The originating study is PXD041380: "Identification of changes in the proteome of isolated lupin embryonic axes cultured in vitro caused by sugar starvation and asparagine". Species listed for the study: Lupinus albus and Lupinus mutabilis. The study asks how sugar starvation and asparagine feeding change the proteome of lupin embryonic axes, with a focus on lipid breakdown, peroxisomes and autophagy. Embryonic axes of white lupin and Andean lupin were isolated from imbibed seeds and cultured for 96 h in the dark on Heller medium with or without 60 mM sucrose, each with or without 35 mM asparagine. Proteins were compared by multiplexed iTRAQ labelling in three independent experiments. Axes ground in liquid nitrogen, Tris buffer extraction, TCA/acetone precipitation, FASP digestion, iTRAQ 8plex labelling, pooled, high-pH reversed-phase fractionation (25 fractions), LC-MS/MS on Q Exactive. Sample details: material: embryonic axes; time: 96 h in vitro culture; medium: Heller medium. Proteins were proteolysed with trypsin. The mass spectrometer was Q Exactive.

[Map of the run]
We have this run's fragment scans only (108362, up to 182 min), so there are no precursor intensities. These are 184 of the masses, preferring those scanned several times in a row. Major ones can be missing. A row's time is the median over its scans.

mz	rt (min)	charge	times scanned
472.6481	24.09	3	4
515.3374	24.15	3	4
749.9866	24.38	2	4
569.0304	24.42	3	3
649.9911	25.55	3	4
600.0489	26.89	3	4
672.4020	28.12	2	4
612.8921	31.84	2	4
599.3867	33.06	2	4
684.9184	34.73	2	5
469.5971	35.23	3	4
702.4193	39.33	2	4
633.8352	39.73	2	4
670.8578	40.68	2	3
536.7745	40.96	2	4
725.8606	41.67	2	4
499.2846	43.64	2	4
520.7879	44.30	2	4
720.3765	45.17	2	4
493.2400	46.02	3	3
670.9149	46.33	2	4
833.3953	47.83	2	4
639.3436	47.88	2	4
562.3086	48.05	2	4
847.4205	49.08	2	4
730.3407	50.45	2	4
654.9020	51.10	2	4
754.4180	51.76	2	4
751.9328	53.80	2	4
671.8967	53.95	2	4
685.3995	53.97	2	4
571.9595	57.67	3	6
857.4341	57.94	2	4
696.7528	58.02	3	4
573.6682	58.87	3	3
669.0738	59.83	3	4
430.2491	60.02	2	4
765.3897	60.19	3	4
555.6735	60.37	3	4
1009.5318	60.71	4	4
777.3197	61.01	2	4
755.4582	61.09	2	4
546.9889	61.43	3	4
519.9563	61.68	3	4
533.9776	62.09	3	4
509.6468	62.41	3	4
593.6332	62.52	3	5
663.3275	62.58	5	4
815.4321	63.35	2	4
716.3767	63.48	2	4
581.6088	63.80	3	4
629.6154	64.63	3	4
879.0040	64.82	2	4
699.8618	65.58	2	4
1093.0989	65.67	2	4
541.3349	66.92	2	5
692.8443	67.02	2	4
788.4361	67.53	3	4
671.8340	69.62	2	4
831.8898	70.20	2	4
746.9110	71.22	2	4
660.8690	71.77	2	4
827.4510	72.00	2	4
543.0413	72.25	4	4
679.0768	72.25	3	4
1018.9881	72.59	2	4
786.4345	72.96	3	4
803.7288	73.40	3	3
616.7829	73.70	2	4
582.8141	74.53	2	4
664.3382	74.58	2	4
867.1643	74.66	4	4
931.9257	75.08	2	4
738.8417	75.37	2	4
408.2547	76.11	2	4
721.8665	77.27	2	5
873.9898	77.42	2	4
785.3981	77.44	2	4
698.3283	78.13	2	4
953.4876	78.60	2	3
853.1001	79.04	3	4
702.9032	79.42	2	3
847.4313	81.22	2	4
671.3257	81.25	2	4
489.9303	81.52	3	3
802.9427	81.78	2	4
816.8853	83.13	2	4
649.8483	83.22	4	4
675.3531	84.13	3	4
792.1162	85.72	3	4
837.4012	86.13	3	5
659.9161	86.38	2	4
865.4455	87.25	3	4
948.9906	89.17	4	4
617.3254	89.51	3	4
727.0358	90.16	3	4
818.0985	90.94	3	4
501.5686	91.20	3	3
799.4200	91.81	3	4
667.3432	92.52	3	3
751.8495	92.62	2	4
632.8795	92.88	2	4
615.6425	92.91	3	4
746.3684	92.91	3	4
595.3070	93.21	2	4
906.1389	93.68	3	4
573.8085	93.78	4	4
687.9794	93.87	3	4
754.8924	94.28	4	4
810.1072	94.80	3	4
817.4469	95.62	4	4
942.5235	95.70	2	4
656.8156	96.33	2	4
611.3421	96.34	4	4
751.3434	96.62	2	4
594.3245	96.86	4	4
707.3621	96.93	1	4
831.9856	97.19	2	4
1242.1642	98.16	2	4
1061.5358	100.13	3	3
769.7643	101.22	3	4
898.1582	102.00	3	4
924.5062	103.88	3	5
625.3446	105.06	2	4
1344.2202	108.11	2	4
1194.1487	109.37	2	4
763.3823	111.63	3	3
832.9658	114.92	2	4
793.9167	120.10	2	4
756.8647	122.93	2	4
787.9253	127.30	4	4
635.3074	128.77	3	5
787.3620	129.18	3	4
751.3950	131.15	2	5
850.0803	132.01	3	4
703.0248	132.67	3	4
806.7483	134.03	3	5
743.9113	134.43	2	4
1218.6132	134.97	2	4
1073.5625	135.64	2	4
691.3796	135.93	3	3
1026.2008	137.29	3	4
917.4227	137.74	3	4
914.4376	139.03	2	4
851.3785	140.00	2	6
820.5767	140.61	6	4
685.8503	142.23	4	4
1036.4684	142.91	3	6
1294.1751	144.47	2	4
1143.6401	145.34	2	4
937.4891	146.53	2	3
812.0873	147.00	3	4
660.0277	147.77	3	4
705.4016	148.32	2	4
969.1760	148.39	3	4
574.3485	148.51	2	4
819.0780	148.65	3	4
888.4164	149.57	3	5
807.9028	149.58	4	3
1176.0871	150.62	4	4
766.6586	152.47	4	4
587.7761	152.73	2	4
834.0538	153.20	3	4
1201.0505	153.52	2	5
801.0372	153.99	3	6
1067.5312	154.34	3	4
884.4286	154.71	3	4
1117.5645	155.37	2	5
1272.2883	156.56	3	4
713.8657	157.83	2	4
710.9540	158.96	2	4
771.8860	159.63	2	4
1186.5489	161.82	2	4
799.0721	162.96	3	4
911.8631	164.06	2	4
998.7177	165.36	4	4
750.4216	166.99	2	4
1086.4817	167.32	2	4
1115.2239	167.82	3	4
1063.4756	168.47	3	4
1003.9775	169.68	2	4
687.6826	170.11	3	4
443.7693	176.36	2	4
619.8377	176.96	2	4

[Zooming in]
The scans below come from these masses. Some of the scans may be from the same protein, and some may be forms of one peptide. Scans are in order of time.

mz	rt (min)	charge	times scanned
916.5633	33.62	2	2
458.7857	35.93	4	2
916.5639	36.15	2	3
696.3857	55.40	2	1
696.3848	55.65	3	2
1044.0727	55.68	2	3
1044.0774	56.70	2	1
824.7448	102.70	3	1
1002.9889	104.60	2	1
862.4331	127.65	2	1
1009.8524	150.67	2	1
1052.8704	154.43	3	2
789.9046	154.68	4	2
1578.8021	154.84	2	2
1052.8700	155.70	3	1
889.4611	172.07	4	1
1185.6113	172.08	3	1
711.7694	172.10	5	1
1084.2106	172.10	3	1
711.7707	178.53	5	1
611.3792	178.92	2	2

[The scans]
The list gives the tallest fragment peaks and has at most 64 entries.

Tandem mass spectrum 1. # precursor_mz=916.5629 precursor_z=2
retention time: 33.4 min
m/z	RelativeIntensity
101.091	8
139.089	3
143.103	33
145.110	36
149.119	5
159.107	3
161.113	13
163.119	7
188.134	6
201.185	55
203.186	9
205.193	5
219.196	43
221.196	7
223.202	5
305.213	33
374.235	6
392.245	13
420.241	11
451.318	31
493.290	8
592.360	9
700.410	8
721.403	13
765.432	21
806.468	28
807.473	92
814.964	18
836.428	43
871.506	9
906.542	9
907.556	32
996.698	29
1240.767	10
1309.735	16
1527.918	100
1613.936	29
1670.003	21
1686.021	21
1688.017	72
Fragment annotation: 836.428 = b4+ | 305.213 = tag ion | 907.556 = parent-H2O++ | 451.318 = y1+ | 996.698 = y3+ | 721.403 = b3+ | 1240.767 = y5+ | 592.360 = b2+
Assignment: [iTRAQ8plex]-MREDLK[iTRAQ8plex]K[iTRAQ8plex]
Probability: 75%

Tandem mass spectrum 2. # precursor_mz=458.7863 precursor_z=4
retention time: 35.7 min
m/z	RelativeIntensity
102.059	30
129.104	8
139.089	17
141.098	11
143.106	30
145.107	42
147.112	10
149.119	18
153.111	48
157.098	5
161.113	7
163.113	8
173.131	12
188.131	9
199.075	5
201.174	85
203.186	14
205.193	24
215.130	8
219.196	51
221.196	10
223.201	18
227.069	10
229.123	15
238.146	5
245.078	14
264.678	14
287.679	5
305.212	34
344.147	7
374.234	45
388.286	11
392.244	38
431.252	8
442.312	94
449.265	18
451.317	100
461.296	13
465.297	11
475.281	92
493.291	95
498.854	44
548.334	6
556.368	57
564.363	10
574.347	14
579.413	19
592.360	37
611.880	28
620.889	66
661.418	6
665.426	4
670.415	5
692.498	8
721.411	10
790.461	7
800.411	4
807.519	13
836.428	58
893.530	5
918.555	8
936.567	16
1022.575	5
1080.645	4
Fragment annotation: 451.317 = y1+ | 442.312 = y2++ | 620.889 = y5++ | 836.428 = b4+ | 556.368 = y4++ | 498.854 = y3++ | 592.360 = b2+ | 305.212 = tag ion | 611.880 = y5-H2O++ | 574.347 = b2-H2O+ | 564.363 = a2+ | 790.461 = internal-EDLK[iTRAQ8plex] | 661.418 = internal-DLK[iTRAQ8plex] | 287.679 = b2-H2O++
Assignment: [iTRAQ8plex]-MREDLK[iTRAQ8plex]K[iTRAQ8plex]
Probability: 99%

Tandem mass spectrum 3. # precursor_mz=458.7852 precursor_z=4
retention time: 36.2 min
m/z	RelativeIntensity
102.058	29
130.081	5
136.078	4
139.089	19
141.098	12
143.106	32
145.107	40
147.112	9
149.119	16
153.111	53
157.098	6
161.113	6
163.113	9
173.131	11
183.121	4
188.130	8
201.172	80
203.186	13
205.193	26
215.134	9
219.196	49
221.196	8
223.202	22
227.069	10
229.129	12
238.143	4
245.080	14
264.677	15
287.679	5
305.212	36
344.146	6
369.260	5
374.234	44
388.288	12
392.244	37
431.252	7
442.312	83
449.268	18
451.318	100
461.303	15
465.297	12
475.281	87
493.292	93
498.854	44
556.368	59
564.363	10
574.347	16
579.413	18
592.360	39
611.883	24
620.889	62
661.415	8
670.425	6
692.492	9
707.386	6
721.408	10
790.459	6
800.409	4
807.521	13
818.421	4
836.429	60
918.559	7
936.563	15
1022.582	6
Same precursor as scan 2. The peaks in common include that scan's b4+, y1+, y2++, y3++, y4++ and y5++.
Fragment annotation: 451.318 = y1+ | 442.312 = y2++ | 620.889 = y5++ | 836.429 = b4+ | 556.368 = y4++ | 498.854 = y3++ | 305.212 = tag ion | 611.883 = y5-H2O++ | 574.347 = b2-H2O+ | 564.363 = a2+ | 661.415 = internal-DLK[iTRAQ8plex] | 790.459 = internal-EDLK[iTRAQ8plex]
Assignment: [iTRAQ8plex]-MREDLK[iTRAQ8plex]K[iTRAQ8plex]
Probability: 99%

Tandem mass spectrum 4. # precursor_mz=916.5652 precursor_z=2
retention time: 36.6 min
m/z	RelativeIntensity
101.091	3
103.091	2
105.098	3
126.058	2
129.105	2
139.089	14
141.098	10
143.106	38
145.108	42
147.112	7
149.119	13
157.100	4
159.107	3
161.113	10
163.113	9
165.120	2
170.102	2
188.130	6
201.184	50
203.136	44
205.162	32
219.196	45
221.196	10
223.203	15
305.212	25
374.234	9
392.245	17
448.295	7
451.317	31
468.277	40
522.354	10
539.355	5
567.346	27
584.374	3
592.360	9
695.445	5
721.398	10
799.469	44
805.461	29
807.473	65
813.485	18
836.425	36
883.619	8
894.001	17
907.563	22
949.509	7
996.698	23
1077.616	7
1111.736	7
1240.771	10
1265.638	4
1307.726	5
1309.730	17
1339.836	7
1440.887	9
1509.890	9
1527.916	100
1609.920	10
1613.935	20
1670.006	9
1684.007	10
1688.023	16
The same neutral mass as scan 2, in a different charge state. Shared peaks include scan 2's b2+, b4+ and y1+.
Fragment annotation: 836.425 = b4+ | 451.317 = y1+ | 305.212 = tag ion | 996.698 = y3+ | 907.563 = parent-H2O++ | 1240.771 = y5+ | 721.398 = b3+ | 592.360 = b2+ | 883.619 = y2+ | 1111.736 = y4+ | 949.509 = b5+
Assignment: [iTRAQ8plex]-MREDLK[iTRAQ8plex]K[iTRAQ8plex]
Probability: 99%

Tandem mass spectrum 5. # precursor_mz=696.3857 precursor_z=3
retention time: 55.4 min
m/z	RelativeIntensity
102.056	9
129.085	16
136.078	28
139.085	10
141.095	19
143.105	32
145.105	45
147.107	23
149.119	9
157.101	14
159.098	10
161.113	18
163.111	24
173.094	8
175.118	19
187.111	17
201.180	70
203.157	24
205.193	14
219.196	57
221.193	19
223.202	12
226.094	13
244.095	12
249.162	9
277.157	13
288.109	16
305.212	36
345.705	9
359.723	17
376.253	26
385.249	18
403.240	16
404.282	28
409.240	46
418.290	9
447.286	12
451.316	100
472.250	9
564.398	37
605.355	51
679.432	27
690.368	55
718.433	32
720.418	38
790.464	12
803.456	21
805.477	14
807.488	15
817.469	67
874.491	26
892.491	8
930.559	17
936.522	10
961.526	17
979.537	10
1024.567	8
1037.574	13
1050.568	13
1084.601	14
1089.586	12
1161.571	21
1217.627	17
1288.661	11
Fragment annotation: 451.316 = y1+ | 605.355 = b3+ | 564.398 = y2+ | 305.212 = tag ion | 718.433 = b4+ | 404.282 = b1+ | 679.432 = y3+ | 874.491 = b6-H2O+ | 961.526 = b7-H2O+ | 807.488 = y4+ | 805.477 = b5+ | 1037.574 = y6+ | 1050.568 = b8+ | 790.464 = y4-NH3+ | 979.537 = b7+ | 936.522 = y5+ | 102.056 = Imm-E | 892.491 = b6+
Assignment: [iTRAQ8plex]-VSNISSSATEQDLK[iTRAQ8plex]
Probability: 99%

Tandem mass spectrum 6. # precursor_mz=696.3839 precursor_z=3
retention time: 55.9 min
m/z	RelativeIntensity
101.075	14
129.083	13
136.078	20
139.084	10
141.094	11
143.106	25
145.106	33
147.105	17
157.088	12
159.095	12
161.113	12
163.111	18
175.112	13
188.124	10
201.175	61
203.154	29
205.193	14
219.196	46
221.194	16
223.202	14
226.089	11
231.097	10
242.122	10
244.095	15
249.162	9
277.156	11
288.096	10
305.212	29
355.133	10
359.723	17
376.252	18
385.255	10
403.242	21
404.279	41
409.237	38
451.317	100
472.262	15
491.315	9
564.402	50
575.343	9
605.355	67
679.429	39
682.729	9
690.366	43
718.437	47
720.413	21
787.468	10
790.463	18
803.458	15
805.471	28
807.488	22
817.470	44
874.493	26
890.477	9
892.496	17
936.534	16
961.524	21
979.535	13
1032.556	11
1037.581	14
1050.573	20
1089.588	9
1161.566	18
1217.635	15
The same precursor as scan 5. The peaks in common include scan 5's b7+, b8+, y1+, y2+, y3+, y4+, y5+ and y6+.
Fragment annotation: 451.317 = y1+ | 605.355 = b3+ | 564.402 = y2+ | 718.437 = b4+ | 404.279 = b1+ | 679.429 = y3+ | 305.212 = tag ion | 805.471 = b5+ | 874.493 = b6-H2O+ | 807.488 = y4+ | 961.524 = b7-H2O+ | 1050.573 = b8+ | 790.463 = y4-NH3+ | 892.496 = b6+ | 936.534 = y5+ | 244.095 = internal-QD | 1037.581 = y6+ | 979.535 = b7+ | 1032.556 = b8-H2O+ | 231.097 = internal-TE | 787.468 = b5-H2O+ | 491.315 = b2+
Assignment: [iTRAQ8plex]-VSNISSSATEQDLK[iTRAQ8plex]
Probability: 99%

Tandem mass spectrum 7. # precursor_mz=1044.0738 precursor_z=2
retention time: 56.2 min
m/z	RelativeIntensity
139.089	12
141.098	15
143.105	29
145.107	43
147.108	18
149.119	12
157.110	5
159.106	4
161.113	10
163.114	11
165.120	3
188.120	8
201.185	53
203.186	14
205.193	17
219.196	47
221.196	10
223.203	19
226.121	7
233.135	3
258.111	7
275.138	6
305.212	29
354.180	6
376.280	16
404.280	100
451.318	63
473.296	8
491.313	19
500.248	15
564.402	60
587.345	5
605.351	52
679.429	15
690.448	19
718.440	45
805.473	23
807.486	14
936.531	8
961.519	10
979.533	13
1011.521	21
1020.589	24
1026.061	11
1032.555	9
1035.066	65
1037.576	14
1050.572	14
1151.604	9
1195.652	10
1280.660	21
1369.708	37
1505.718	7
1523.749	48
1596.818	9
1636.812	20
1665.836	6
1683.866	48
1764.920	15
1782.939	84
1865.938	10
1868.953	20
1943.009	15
The same neutral mass as scan 5, in a different charge state. The peaks in common include that scan's b7+, b8+, y1+, y2+, y3+, y4+, y5+ and y6+.
Fragment annotation: 404.280 = b1+ | 1035.066 = parent-H2O++ | 451.318 = y1+ | 564.402 = y2+ | 605.351 = b3+ | 1683.866 = y13+ | 1523.749 = b12+ | 718.440 = b4+ | 1369.708 = y10+ | 305.212 = tag ion | 805.473 = b5+ | 1280.660 = b10+ | 491.313 = b2+ | 690.448 = a4+ | 679.429 = y3+ | 1037.576 = y6+ | 1050.572 = b8+ | 807.486 = y4+ | 979.533 = b7+ | 961.519 = b7-H2O+ | 1195.652 = y8+ | 1032.555 = b8-H2O+ | 936.531 = y5+ | 587.345 = b3-H2O+
Assignment: [iTRAQ8plex]-VSNISSSATEQDLK[iTRAQ8plex]
Probability: 99%

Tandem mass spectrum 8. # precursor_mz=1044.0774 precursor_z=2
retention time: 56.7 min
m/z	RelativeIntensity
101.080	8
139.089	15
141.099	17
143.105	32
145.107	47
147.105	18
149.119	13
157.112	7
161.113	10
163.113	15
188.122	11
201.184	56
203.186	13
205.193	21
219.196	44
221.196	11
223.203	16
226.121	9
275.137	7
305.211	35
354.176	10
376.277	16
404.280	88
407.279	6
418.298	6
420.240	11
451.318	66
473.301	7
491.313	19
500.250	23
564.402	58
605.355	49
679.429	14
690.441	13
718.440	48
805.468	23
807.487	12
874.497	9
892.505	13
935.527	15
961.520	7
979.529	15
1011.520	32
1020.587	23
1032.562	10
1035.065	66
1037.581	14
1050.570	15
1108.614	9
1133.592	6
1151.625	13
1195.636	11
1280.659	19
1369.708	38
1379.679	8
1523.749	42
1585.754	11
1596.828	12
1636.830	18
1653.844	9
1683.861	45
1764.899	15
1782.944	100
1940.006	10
Same neutral mass as scan 5, in a different charge state. Recurring here: that scan's b6+, b7+, b8+, y1+, y2+, y3+, y4+ and y6+.
Fragment annotation: 404.280 = b1+ | 451.318 = y1+ | 1035.065 = parent-H2O++ | 564.402 = y2+ | 605.355 = b3+ | 718.440 = b4+ | 1683.861 = y13+ | 1523.749 = b12+ | 1369.708 = y10+ | 305.211 = tag ion | 805.468 = b5+ | 491.313 = b2+ | 1280.659 = b10+ | 1636.830 = b13+ | 1050.570 = b8+ | 979.529 = b7+ | 1037.581 = y6+ | 679.429 = y3+ | 1151.625 = b9+ | 892.505 = b6+ | 690.441 = a4+ | 1596.828 = y12+ | 807.487 = y4+ | 1195.636 = y8+ | 1032.562 = b8-H2O+ | 1108.614 = y7+ | 874.497 = b6-H2O+ | 473.301 = b2-H2O+ | 961.520 = b7-H2O+
Assignment: [iTRAQ8plex]-VSNISSSATEQDLK[iTRAQ8plex]
Probability: 99%

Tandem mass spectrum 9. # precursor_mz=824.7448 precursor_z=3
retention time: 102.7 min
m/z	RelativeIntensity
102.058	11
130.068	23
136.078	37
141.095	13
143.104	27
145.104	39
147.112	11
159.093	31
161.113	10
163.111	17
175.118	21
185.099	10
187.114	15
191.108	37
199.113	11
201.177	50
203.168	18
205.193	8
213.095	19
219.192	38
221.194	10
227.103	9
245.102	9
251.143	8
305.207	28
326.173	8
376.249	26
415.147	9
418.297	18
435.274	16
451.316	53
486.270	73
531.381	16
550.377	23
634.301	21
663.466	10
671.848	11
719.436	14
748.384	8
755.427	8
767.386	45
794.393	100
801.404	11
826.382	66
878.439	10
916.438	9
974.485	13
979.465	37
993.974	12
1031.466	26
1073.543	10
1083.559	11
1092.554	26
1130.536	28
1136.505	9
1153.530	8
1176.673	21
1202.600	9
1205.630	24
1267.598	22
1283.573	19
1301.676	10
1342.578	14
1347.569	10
Fragment annotation: 486.270 = y4+ | 767.386 = b4+ | 979.465 = b6+ | 1130.536 = y10+ | 376.249 = b1+ | 1092.554 = b7+ | 1031.466 = y9+ | 1205.630 = b8+ | 1267.598 = y11+ | 634.301 = y11++ | 993.974 = b15++ | 671.848 = b9++ | 801.404 = y7+ | 916.438 = y8+ | 326.173 = internal-PDI
Assignment: [iTRAQ8plex]-AFEDPDIIHVDDTVDPVRD
Probability: 99%

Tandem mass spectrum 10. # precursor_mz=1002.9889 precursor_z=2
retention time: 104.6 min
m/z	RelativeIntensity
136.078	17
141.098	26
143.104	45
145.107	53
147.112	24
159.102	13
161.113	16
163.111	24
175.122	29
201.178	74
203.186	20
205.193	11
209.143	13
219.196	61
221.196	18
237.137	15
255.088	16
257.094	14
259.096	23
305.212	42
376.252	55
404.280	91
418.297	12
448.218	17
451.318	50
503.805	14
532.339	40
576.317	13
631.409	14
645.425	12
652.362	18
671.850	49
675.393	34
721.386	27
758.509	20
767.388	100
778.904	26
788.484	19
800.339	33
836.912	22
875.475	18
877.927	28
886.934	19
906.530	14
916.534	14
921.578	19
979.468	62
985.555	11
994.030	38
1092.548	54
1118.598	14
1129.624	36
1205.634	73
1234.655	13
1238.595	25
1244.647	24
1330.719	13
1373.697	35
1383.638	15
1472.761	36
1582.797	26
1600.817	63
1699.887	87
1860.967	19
Compared with scan 9, this peptide measures about 467.25 Da lighter. The peaks in common include that scan's b1+, b4+, b6+, b7+, b8+ and b9++. Shifted by that mass: scan 9's y11+ to 800.339 (y7+ here).
Fragment annotation: 767.388 = b4+ | 1205.634 = b8+ | 979.468 = b6+ | 376.252 = b1+ | 1092.548 = b7+ | 671.850 = b9++ | 305.212 = tag ion | 800.339 = y7+ | 877.927 = b13-H2O++ | 721.386 = b10++ | 778.904 = b11++ | 1238.595 = y11+ | 886.934 = b13++ | 652.362 = b3+ | 448.218 = y8-H2O++ | 576.317 = internal-PDIIH
Assignment: [iTRAQ8plex]-AFEDPDIIHVDDTVD
Probability: 99%

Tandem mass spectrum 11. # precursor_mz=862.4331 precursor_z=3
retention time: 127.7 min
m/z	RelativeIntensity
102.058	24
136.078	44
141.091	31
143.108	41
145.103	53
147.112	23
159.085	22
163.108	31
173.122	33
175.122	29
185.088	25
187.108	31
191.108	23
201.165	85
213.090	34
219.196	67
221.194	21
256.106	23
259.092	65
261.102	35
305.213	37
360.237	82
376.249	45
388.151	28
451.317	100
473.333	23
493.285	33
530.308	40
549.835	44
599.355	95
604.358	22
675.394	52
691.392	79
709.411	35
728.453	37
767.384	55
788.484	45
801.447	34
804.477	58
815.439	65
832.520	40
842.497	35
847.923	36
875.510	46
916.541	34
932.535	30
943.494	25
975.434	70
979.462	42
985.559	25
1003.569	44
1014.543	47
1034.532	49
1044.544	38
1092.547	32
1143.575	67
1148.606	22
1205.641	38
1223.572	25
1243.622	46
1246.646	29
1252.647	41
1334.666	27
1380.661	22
Compared with scan 9, this peptide measures about 113.06 Da heavier. Recurring here: that scan's b1+, b4+, b6+, b7+ and b8+. Moved by the same mass: scan 9's y10+ to 1243.622 (y11+ here), y11+ to 1380.661 (y12+ here).
Fragment annotation: 599.355 = y5+ | 767.384 = b4+ | 1243.622 = y11+ | 376.249 = b1+ | 979.462 = b6+ | 1205.641 = b8+ | 305.213 = tag ion | 1092.547 = b7+ | 1380.661 = y12+
Assignment: [iTRAQ8plex]-AFEDPDIIHVDDTVDPVRDL
Probability: 75%

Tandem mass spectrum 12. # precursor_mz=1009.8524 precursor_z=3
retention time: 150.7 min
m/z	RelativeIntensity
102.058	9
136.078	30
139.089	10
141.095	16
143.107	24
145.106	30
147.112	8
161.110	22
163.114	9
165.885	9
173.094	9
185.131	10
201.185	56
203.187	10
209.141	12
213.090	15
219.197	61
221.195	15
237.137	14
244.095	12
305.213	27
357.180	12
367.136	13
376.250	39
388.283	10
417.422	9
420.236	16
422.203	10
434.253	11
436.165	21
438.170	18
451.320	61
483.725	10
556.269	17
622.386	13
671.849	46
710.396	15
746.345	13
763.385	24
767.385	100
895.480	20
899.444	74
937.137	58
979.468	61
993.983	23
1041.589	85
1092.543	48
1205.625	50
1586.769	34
Compared with scan 9, the neutral mass is about 555.32 Da heavier. The peaks in common include scan 9's b1+, b4+, b6+, b7+, b8+, b9++ and b15++. Moved by the same mass: scan 9's y4+ to 1041.589 (y9+ here), y9+ to 1586.769 (y14+ here).
Fragment annotation: 767.385 = b4+ | 1041.589 = y9+ | 979.468 = b6+ | 1205.625 = b8+ | 1092.543 = b7+ | 671.849 = b9++ | 376.250 = b1+ | 1586.769 = y14+ | 305.213 = tag ion | 993.983 = b15++
Assignment: [iTRAQ8plex]-AFEDPDIIHVDDTVDPVRDLEIIS
Probability: 90%

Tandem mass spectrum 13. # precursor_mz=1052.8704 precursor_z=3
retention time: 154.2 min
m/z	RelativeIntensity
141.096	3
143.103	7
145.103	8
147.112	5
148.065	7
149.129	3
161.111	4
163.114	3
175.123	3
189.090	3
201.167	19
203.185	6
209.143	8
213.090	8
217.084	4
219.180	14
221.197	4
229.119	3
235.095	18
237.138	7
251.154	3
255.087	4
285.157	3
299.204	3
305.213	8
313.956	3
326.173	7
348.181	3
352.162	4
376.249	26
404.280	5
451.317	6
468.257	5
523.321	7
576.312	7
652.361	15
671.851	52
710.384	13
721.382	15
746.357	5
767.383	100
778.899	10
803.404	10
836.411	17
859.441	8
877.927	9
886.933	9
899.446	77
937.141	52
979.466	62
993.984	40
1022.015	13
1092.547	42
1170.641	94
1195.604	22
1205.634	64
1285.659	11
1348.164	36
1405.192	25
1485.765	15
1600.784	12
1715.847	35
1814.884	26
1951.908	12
Against scan 12, the neutral mass is about 129.05 Da heavier. Shared peaks include scan 12's b1+, b4+, b6+, b7+, b8+, b9++ and b15++. Shifted by that mass: scan 12's y9+ to 1170.641 (y10+ here), y14+ to 1715.847 (y15+ here).
Fragment annotation: 767.383 = b4+ | 1170.641 = y10+ | 899.446 = y16-NH3++ | 1205.634 = b8+ | 979.466 = b6+ | 671.851 = b9++ | 1092.547 = b7+ | 993.984 = b15++ | 1715.847 = y15+ | 376.249 = b1+ | 1814.884 = y16+ | 1405.192 = b22++ | 1195.604 = y21++ | 235.095 = y2+ | 836.411 = b12++ | 1485.765 = y13+ | 652.361 = b3+ | 721.382 = b10++ | 710.384 = internal-PVRDLE | 1600.784 = y14+ | 1285.659 = y11+ | 778.899 = b11++ | 886.933 = b13++ | 877.927 = b13-H2O++ | 305.213 = tag ion | 523.321 = b2+ | 576.312 = internal-PDIIH | 468.257 = internal-DPVR | 217.084 = y2-H2O+ | 352.162 = internal-HVD | 348.181 = y3+ | 229.119 = internal-DI
Assignment: [iTRAQ8plex]-AFEDPDIIHVDDTVDPVRDLEIISE
Probability: 99%

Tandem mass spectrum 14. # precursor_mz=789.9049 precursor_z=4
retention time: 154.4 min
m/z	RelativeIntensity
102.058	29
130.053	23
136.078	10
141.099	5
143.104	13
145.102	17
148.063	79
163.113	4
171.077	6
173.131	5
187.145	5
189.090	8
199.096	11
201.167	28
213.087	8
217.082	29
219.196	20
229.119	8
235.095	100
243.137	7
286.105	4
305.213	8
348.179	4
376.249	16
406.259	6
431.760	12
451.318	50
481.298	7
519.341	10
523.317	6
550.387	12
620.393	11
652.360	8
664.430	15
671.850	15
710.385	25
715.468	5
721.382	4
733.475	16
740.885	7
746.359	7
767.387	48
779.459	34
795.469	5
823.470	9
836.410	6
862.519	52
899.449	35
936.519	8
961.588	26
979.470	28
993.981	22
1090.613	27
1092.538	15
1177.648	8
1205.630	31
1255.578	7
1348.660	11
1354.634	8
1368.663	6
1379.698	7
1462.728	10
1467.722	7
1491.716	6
The same neutral mass as scan 13, in a different charge state and at about the same time. Recurring here: that scan's b7+, b8+, b9++, b10++, b12++, b15++, y2+ and y3+.
Fragment annotation: 235.095 = y2+ | 148.063 = y1+ | 767.387 = b4+ | 899.449 = b21+++ | 1205.630 = b8+ | 217.082 = y2-H2O+ | 979.470 = b6+ | 710.385 = internal-PVRDLE | 993.981 = b15++ | 376.249 = b1+ | 1092.538 = b7+ | 671.850 = b9++ | 1348.660 = b21++ | 305.213 = tag ion | 229.119 = internal-DI | 213.087 = internal-DP | 652.360 = b3+ | 836.410 = b12++ | 523.317 = b2+ | 721.382 = b10++ | 348.179 = y3+
Assignment: [iTRAQ8plex]-AFEDPDIIHVDDTVDPVRDLEIISE
Probability: 99%

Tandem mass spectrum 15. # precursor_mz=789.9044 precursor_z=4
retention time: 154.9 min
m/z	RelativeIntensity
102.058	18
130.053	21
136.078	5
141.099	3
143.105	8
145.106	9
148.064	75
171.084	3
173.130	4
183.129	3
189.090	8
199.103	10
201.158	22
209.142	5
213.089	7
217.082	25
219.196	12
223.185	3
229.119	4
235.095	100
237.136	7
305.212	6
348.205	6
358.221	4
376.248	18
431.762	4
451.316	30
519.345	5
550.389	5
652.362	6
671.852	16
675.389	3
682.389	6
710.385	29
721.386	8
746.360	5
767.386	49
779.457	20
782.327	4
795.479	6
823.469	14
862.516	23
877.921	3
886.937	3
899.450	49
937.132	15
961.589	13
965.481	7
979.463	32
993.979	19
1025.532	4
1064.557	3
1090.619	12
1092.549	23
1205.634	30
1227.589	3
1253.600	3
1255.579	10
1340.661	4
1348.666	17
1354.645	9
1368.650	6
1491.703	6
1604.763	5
The same neutral mass as scan 13, in a different charge state. Shared peaks include that scan's b6+, b7+, b8+, b9++, b10++, b13++, b15++ and y2+.
Fragment annotation: 235.095 = y2+ | 899.450 = b21+++ | 767.386 = b4+ | 979.463 = b6+ | 1205.634 = b8+ | 710.385 = internal-PVRDLE | 217.082 = y2-H2O+ | 1092.549 = b7+ | 993.979 = b15++ | 376.248 = b1+ | 1348.666 = b21++ | 671.852 = b9++ | 937.132 = b22+++ | 721.386 = b10++ | 237.136 = internal-HV | 652.362 = b3+ | 305.212 = tag ion | 229.119 = internal-DI | 1227.589 = b19++ | 877.921 = b13-H2O++ | 886.937 = b13++ | 1064.557 = a7+
Assignment: [iTRAQ8plex]-AFEDPDIIHVDDTVDPVRDLEIISE
Probability: 99%

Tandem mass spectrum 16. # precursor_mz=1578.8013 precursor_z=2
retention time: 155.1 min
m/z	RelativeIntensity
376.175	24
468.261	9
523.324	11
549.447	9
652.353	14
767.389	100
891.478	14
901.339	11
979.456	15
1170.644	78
The same neutral mass as scan 15, in a different charge state and at about the same time. The peaks in common include that scan's b3+, b4+ and b6+.
Fragment annotation: 767.389 = b4+ | 1170.644 = y10+ | 979.456 = b6+ | 652.353 = b3+ | 523.324 = b2+ | 468.261 = internal-DPVR
Assignment: [iTRAQ8plex]-AFEDPDIIHVDDTVDPVRDLEIISE
Probability: 60%

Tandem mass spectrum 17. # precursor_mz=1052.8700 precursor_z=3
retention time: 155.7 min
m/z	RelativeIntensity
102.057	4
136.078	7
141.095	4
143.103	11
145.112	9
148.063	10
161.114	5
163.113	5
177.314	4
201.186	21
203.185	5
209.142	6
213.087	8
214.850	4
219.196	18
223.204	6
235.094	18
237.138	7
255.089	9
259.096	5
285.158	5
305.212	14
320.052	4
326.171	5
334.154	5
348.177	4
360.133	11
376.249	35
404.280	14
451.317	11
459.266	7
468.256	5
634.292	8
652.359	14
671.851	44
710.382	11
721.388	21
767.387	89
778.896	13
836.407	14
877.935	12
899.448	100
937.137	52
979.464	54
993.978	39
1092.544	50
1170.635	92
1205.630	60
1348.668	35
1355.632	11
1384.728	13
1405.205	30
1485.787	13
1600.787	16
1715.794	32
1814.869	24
The same neutral mass as scan 15, in a different charge state. Recurring here: scan 15's b6+, b7+, b8+, b9++, b10++, b15++, b21++ and y2+.
Fragment annotation: 899.448 = y16-NH3++ | 1170.635 = y10+ | 767.387 = b4+ | 1205.630 = b8+ | 979.464 = b6+ | 1092.544 = b7+ | 671.851 = b9++ | 993.978 = b15++ | 1348.668 = b21++ | 376.249 = b1+ | 1405.205 = b22++ | 1814.869 = y16+ | 721.388 = b10++ | 235.094 = y2+ | 1600.787 = y14+ | 652.359 = b3+ | 836.407 = b12++ | 305.212 = tag ion | 1384.728 = y12+ | 1485.787 = y13+ | 778.896 = b11++ | 877.935 = b13-H2O++ | 710.382 = internal-PVRDLE | 148.063 = y1+ | 213.087 = internal-DP | 468.256 = internal-DPVR | 326.171 = internal-PDI | 348.177 = y3+
Assignment: [iTRAQ8plex]-AFEDPDIIHVDDTVDPVRDLEIISE
Probability: 99%

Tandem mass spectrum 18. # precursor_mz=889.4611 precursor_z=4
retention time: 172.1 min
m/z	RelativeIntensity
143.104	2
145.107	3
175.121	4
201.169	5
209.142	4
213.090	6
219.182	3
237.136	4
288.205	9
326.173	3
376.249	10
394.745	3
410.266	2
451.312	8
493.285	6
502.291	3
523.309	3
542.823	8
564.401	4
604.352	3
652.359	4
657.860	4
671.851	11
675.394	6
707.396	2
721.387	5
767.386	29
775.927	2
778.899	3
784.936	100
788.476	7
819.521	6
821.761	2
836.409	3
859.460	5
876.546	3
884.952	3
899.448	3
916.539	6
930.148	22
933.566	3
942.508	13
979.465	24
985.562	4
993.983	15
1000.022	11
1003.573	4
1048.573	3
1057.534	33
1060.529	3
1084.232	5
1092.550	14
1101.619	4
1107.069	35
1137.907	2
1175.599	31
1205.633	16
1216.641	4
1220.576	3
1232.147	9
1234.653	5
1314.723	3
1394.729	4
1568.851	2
Compared with scan 14, the neutral mass is about 398.22 Da heavier. Shared peaks include scan 14's b6+, b7+, b8+, b9++, b10++, b12++, b15++ and b21+++.
Fragment annotation: 784.936 = y13++ | 1107.069 = y19++ | 1057.534 = y18++ | 1175.599 = y20++ | 767.386 = b4+ | 979.465 = b6+ | 930.148 = y24+++ | 1205.633 = b8+ | 993.983 = b15++ | 1092.550 = b7+ | 942.508 = y16++ | 1000.022 = y17++ | 671.851 = b9++ | 376.249 = b1+ | 1232.147 = y21++ | 288.205 = y2+ | 859.460 = y22+++ | 721.387 = b10++ | 175.121 = y1+ | 1394.729 = y24++ | 1101.619 = y9+ | 652.359 = b3+ | 1216.641 = y10+ | 237.136 = internal-HV | 836.409 = b12++ | 326.173 = internal-PDI | 1060.529 = y27+++ | 884.952 = parent-H2O++++ | 778.899 = b11++ | 899.448 = b21+++ | 775.927 = y13-H2O++ | 1568.851 = y13+ | 821.761 = y21+++
Assignment: [iTRAQ8plex]-AFEDPDIIHVDDTVDPVRDLEIISEELR
Probability: 99%

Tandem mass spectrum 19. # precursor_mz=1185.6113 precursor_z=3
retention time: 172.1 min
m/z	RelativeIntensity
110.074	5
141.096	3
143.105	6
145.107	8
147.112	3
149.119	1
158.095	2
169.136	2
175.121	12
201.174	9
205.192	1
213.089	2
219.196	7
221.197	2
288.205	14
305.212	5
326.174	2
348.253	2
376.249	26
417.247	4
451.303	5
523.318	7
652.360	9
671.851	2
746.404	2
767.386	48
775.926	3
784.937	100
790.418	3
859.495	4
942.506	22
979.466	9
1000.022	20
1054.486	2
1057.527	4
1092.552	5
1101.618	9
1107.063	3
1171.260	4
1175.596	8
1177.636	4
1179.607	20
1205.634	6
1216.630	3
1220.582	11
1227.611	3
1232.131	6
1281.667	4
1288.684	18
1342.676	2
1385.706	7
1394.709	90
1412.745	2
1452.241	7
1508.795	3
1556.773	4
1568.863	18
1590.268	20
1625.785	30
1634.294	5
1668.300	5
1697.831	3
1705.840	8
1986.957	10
Same neutral mass as scan 18, at another charge and at about the same time. Shared peaks include scan 18's y13++, y16++, y17++, y18++, y19++, y20++, y21++ and y24++.
Fragment annotation: 784.937 = y13++ | 1394.709 = y24++ | 767.386 = b4+ | 1625.785 = b26-NH3++ | 376.249 = b1+ | 942.506 = y16++ | 1000.022 = y17++ | 1179.607 = parent-H2O+++ | 1590.268 = y27++ | 1568.863 = y13+ | 1288.684 = y22++ | 288.205 = y2+ | 175.121 = y1+ | 1986.957 = b15+ | 979.466 = b6+ | 652.360 = b3+ | 1101.618 = y9+ | 1175.596 = y20++ | 523.318 = b2+ | 1452.241 = y25++ | 1385.706 = y24-H2O++ | 1232.131 = y21++ | 1205.634 = b8+ | 1634.294 = b26++ | 305.212 = tag ion | 110.074 = Imm-H | 1092.552 = b7+ | 417.247 = y3+ | 1057.527 = y18++ | 1556.773 = b11+ | 859.495 = y7+ | 1177.636 = a8+ | 1107.063 = y19++ | 1216.630 = y10+ | 775.926 = y13-H2O++ | 1227.611 = b19++ | 348.253 = a1+ | 326.174 = internal-PDI | 746.404 = y6+ | 213.089 = internal-DP | 1342.676 = b9+ | 671.851 = b9++ | 158.095 = y1-NH3+
Assignment: [iTRAQ8plex]-AFEDPDIIHVDDTVDPVRDLEIISEELR
Probability: 99%

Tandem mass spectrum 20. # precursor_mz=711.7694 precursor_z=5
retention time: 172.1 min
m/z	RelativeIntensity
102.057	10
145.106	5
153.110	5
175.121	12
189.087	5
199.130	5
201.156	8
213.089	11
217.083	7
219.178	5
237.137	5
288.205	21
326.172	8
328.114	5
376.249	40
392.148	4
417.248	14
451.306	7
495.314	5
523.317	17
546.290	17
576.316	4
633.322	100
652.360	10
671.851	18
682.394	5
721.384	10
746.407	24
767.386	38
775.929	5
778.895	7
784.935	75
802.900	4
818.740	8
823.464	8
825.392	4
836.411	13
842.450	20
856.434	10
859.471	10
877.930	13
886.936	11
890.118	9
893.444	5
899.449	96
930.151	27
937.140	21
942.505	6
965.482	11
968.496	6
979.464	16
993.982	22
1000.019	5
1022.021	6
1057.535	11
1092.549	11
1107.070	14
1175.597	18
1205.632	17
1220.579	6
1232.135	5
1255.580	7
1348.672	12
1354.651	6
Same neutral mass as scan 19, in a different charge state and at about the same time. Shared peaks include that scan's y6+, y13++, y16++, y17++, y18++, y19++, y20++ and y21++.
Fragment annotation: 633.322 = y5+ | 899.449 = b21+++ | 784.935 = y13++ | 376.249 = b1+ | 767.386 = b4+ | 930.151 = y24+++ | 746.407 = y6+ | 993.982 = b15++ | 937.140 = b22+++ | 288.205 = y2+ | 842.450 = y14++ | 671.851 = b9++ | 1175.597 = y20++ | 546.290 = y4+ | 1205.632 = b8+ | 523.317 = b2+ | 979.464 = b6+ | 417.248 = y3+ | 1107.070 = y19++ | 836.411 = b12++ | 877.930 = b13-H2O++ | 175.121 = y1+ | 1348.672 = b21++ | 1057.535 = y18++ | 886.936 = b13++ | 1092.549 = b7+ | 721.384 = b10++ | 856.434 = b20+++ | 652.360 = b3+ | 818.740 = b19+++ | 326.172 = internal-PDI | 778.895 = b11++ | 217.083 = internal-DT | 968.496 = y25+++ | 942.505 = y16++ | 1232.135 = y21++ | 1000.019 = y17++ | 328.114 = internal-DPD | 189.087 = internal-DT-CO | 775.929 = y13-H2O++ | 392.148 = internal-FED | 576.316 = internal-PDIIH
Assignment: [iTRAQ8plex]-AFEDPDIIHVDDTVDPVRDLEIISEELR
Probability: 99%

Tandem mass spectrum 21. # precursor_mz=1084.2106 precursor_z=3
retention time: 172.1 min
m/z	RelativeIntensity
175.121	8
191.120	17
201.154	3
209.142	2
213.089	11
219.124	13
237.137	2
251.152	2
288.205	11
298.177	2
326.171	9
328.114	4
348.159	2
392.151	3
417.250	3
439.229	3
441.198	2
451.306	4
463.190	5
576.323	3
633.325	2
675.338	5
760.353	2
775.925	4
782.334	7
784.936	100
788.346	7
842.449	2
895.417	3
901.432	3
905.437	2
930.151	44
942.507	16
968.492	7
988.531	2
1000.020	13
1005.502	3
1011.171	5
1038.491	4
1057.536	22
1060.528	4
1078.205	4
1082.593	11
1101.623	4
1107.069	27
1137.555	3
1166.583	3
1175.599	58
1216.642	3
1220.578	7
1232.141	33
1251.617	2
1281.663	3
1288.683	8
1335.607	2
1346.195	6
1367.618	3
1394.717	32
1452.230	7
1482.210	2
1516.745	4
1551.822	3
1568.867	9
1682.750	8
Against scan 20, this peptide measures about 304.20 Da lighter. Recurring here: that scan's y14++, y16++, y17++, y18++, y19++, y20++, y21++ and y25+++. Shifted by that mass: scan 20's b3+ to 348.159, b7+ to 788.346, b8+ to 901.432.
Fragment annotation: 784.936 = y13++ | 1175.599 = y20++ | 1232.141 = y21++ | 1394.717 = y24++ | 1107.069 = y19++ | 1057.536 = y18++ | 191.120 = a2+ | 942.507 = y16++ | 1000.020 = y17++ | 213.089 = internal-DP | 288.205 = y2+ | 1568.867 = y13+ | 326.171 = internal-PDI | 1682.750 = b15+ | 1288.683 = y22++ | 175.121 = y1+ | 968.492 = y25+++ | 788.346 = b7+ | 1452.230 = y25++ | 1346.195 = y23++ | 1516.745 = y26++ | 1078.205 = parent-H2O+++ | 1101.623 = y9+ | 328.114 = internal-DPD | 1038.491 = b9+ | 775.925 = y13-H2O++ | 1060.528 = y27+++ | 417.250 = y3+ | 1166.583 = y20-H2O++ | 901.432 = b8+ | 1216.642 = y10+ | 1137.555 = b10+ | 1367.618 = b12+ | 842.449 = y14++ | 348.159 = b3+ | 1482.210 = b26++ | 988.531 = y8+ | 633.325 = y5+ | 441.198 = internal-DPDI | 760.353 = a7+ | 251.152 = internal-IH
Assignment: AFEDPDIIHVDDTVDPVRDLEIISEELR
Probability: 99%

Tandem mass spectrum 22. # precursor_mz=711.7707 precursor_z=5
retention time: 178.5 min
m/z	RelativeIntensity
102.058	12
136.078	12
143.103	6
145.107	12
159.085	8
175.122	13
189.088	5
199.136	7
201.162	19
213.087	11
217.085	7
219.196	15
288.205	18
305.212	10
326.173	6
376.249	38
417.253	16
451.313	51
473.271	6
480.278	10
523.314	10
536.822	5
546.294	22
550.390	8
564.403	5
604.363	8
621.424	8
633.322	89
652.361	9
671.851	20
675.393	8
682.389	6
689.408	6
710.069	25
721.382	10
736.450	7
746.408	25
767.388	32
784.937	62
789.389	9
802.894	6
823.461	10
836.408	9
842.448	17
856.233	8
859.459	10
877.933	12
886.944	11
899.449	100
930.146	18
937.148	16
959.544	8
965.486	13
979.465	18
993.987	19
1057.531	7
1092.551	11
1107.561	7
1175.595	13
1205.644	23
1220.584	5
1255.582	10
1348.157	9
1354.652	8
The same neutral mass as scan 18, at another charge, but 6 min later. Recurring here: scan 18's b21+++, y1+, y2+, y13++, y18++, y20++, y22+++ and y24+++.
Fragment annotation: 899.449 = b21+++ | 633.322 = y5+ | 784.937 = y13++ | 376.249 = b1+ | 767.388 = b4+ | 746.408 = y6+ | 1205.644 = b8+ | 546.294 = y4+ | 671.851 = b9++ | 993.987 = b15++ | 930.146 = y24+++ | 288.205 = y2+ | 979.465 = b6+ | 842.448 = y14++ | 417.253 = y3+ | 937.148 = b22+++ | 1175.595 = y20++ | 175.122 = y1+ | 877.933 = b13-H2O++ | 213.087 = internal-DP | 886.944 = b13++ | 1092.551 = b7+ | 305.212 = tag ion | 859.459 = y22+++ | 721.382 = b10++ | 523.314 = b2+ | 836.408 = b12++ | 652.361 = b3+ | 1057.531 = y18++ | 326.173 = internal-PDI
Assignment: [iTRAQ8plex]-AFEDPDIIHVDDTVDPVRDLEIISEELR
Probability: 99%

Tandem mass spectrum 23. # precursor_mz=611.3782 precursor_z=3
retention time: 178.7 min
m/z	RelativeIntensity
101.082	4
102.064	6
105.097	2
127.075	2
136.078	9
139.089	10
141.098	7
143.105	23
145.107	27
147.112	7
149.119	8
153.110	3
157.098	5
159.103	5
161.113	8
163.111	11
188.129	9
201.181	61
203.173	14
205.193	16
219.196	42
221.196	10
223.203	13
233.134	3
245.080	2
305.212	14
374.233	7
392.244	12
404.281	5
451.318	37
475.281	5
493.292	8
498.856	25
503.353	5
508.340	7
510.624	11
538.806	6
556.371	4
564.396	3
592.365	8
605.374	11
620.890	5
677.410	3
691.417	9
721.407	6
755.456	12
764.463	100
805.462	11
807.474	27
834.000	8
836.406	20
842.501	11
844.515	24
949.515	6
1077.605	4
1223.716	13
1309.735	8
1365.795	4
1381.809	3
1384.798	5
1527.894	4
The same neutral mass as scan 3, at another charge, but 142 min later. Shared peaks include that scan's y1+, y3++, y4++ and y5++.
Fragment annotation: 451.318 = y1+ | 498.856 = y3++ | 305.212 = tag ion | 605.374 = parent-H2O+++ | 691.417 = b6++ | 592.365 = b2+ | 949.515 = b5+ | 721.407 = b3+ | 620.890 = y5++ | 556.371 = y4++ | 1381.809 = b6+
Assignment: [iTRAQ8plex]-MREDLK[iTRAQ8plex]K[iTRAQ8plex]
Probability: 95%

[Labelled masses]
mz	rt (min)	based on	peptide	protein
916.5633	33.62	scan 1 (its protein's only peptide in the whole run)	[iTRAQ8plex]-MREDLK[iTRAQ8plex]K[iTRAQ8plex] (uncertain)	ATP-dependent RNA helicase (A0A6A5M1M1), if the peptide is right (rests on one peptide)
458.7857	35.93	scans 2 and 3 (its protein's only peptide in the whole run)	[iTRAQ8plex]-MREDLK[iTRAQ8plex]K[iTRAQ8plex]	ATP-dependent RNA helicase (A0A6A5M1M1) (rests on one peptide)
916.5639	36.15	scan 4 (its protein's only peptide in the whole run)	[iTRAQ8plex]-MREDLK[iTRAQ8plex]K[iTRAQ8plex]	ATP-dependent RNA helicase (A0A6A5M1M1) (rests on one peptide)
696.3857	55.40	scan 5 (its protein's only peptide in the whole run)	[iTRAQ8plex]-VSNISSSATEQDLK[iTRAQ8plex]	Putative RNA recognition motif domain-containing protein (A0A6A4QZK4) (rests on one peptide)
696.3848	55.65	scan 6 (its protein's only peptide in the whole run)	[iTRAQ8plex]-VSNISSSATEQDLK[iTRAQ8plex]	Putative RNA recognition motif domain-containing protein (A0A6A4QZK4) (rests on one peptide)
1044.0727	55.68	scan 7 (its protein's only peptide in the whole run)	[iTRAQ8plex]-VSNISSSATEQDLK[iTRAQ8plex]	Putative RNA recognition motif domain-containing protein (A0A6A4QZK4) (rests on one peptide)
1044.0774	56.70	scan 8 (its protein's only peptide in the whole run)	[iTRAQ8plex]-VSNISSSATEQDLK[iTRAQ8plex]	Putative RNA recognition motif domain-containing protein (A0A6A4QZK4) (rests on one peptide)
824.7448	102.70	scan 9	[iTRAQ8plex]-AFEDPDIIHVDDTVDPVRD	Obg-like ATPase 1 (A0A6A4P6K6)
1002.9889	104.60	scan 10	[iTRAQ8plex]-AFEDPDIIHVDDTVD	Obg-like ATPase 1 (A0A6A4P6K6)
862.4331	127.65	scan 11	[iTRAQ8plex]-AFEDPDIIHVDDTVDPVRDL (uncertain)	Obg-like ATPase 1 (A0A6A4P6K6), if the peptide is right
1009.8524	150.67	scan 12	[iTRAQ8plex]-AFEDPDIIHVDDTVDPVRDLEIIS	Obg-like ATPase 1 (A0A6A4P6K6)
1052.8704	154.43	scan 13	[iTRAQ8plex]-AFEDPDIIHVDDTVDPVRDLEIISE	Obg-like ATPase 1 (A0A6A4P6K6)
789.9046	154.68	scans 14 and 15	[iTRAQ8plex]-AFEDPDIIHVDDTVDPVRDLEIISE	Obg-like ATPase 1 (A0A6A4P6K6)
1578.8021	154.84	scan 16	[iTRAQ8plex]-AFEDPDIIHVDDTVDPVRDLEIISE (uncertain)	Obg-like ATPase 1 (A0A6A4P6K6), if the peptide is right
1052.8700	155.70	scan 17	[iTRAQ8plex]-AFEDPDIIHVDDTVDPVRDLEIISE	Obg-like ATPase 1 (A0A6A4P6K6)
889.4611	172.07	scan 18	[iTRAQ8plex]-AFEDPDIIHVDDTVDPVRDLEIISEELR	Obg-like ATPase 1 (A0A6A4P6K6)
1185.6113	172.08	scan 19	[iTRAQ8plex]-AFEDPDIIHVDDTVDPVRDLEIISEELR	Obg-like ATPase 1 (A0A6A4P6K6)
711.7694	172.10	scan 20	[iTRAQ8plex]-AFEDPDIIHVDDTVDPVRDLEIISEELR	Obg-like ATPase 1 (A0A6A4P6K6)
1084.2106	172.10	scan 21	AFEDPDIIHVDDTVDPVRDLEIISEELR	Obg-like ATPase 1 (A0A6A4P6K6)
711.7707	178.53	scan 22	[iTRAQ8plex]-AFEDPDIIHVDDTVDPVRDLEIISEELR	Obg-like ATPase 1 (A0A6A4P6K6)
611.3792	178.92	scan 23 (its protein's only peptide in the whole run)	[iTRAQ8plex]-MREDLK[iTRAQ8plex]K[iTRAQ8plex]	ATP-dependent RNA helicase (A0A6A5M1M1) (rests on one peptide)

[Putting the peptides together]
- Scans 9, 10, 12, 13, 14, 15, 17, 18, 19, 20, 21 and 22: 5 peptides of Obg-like ATPase 1 (Lalb_Chr18g0058011, A0A6A4P6K6, Lupinus albus). These scans cover residues 128-155 of its 394 residues. Scans 11 and 16 may belong here too.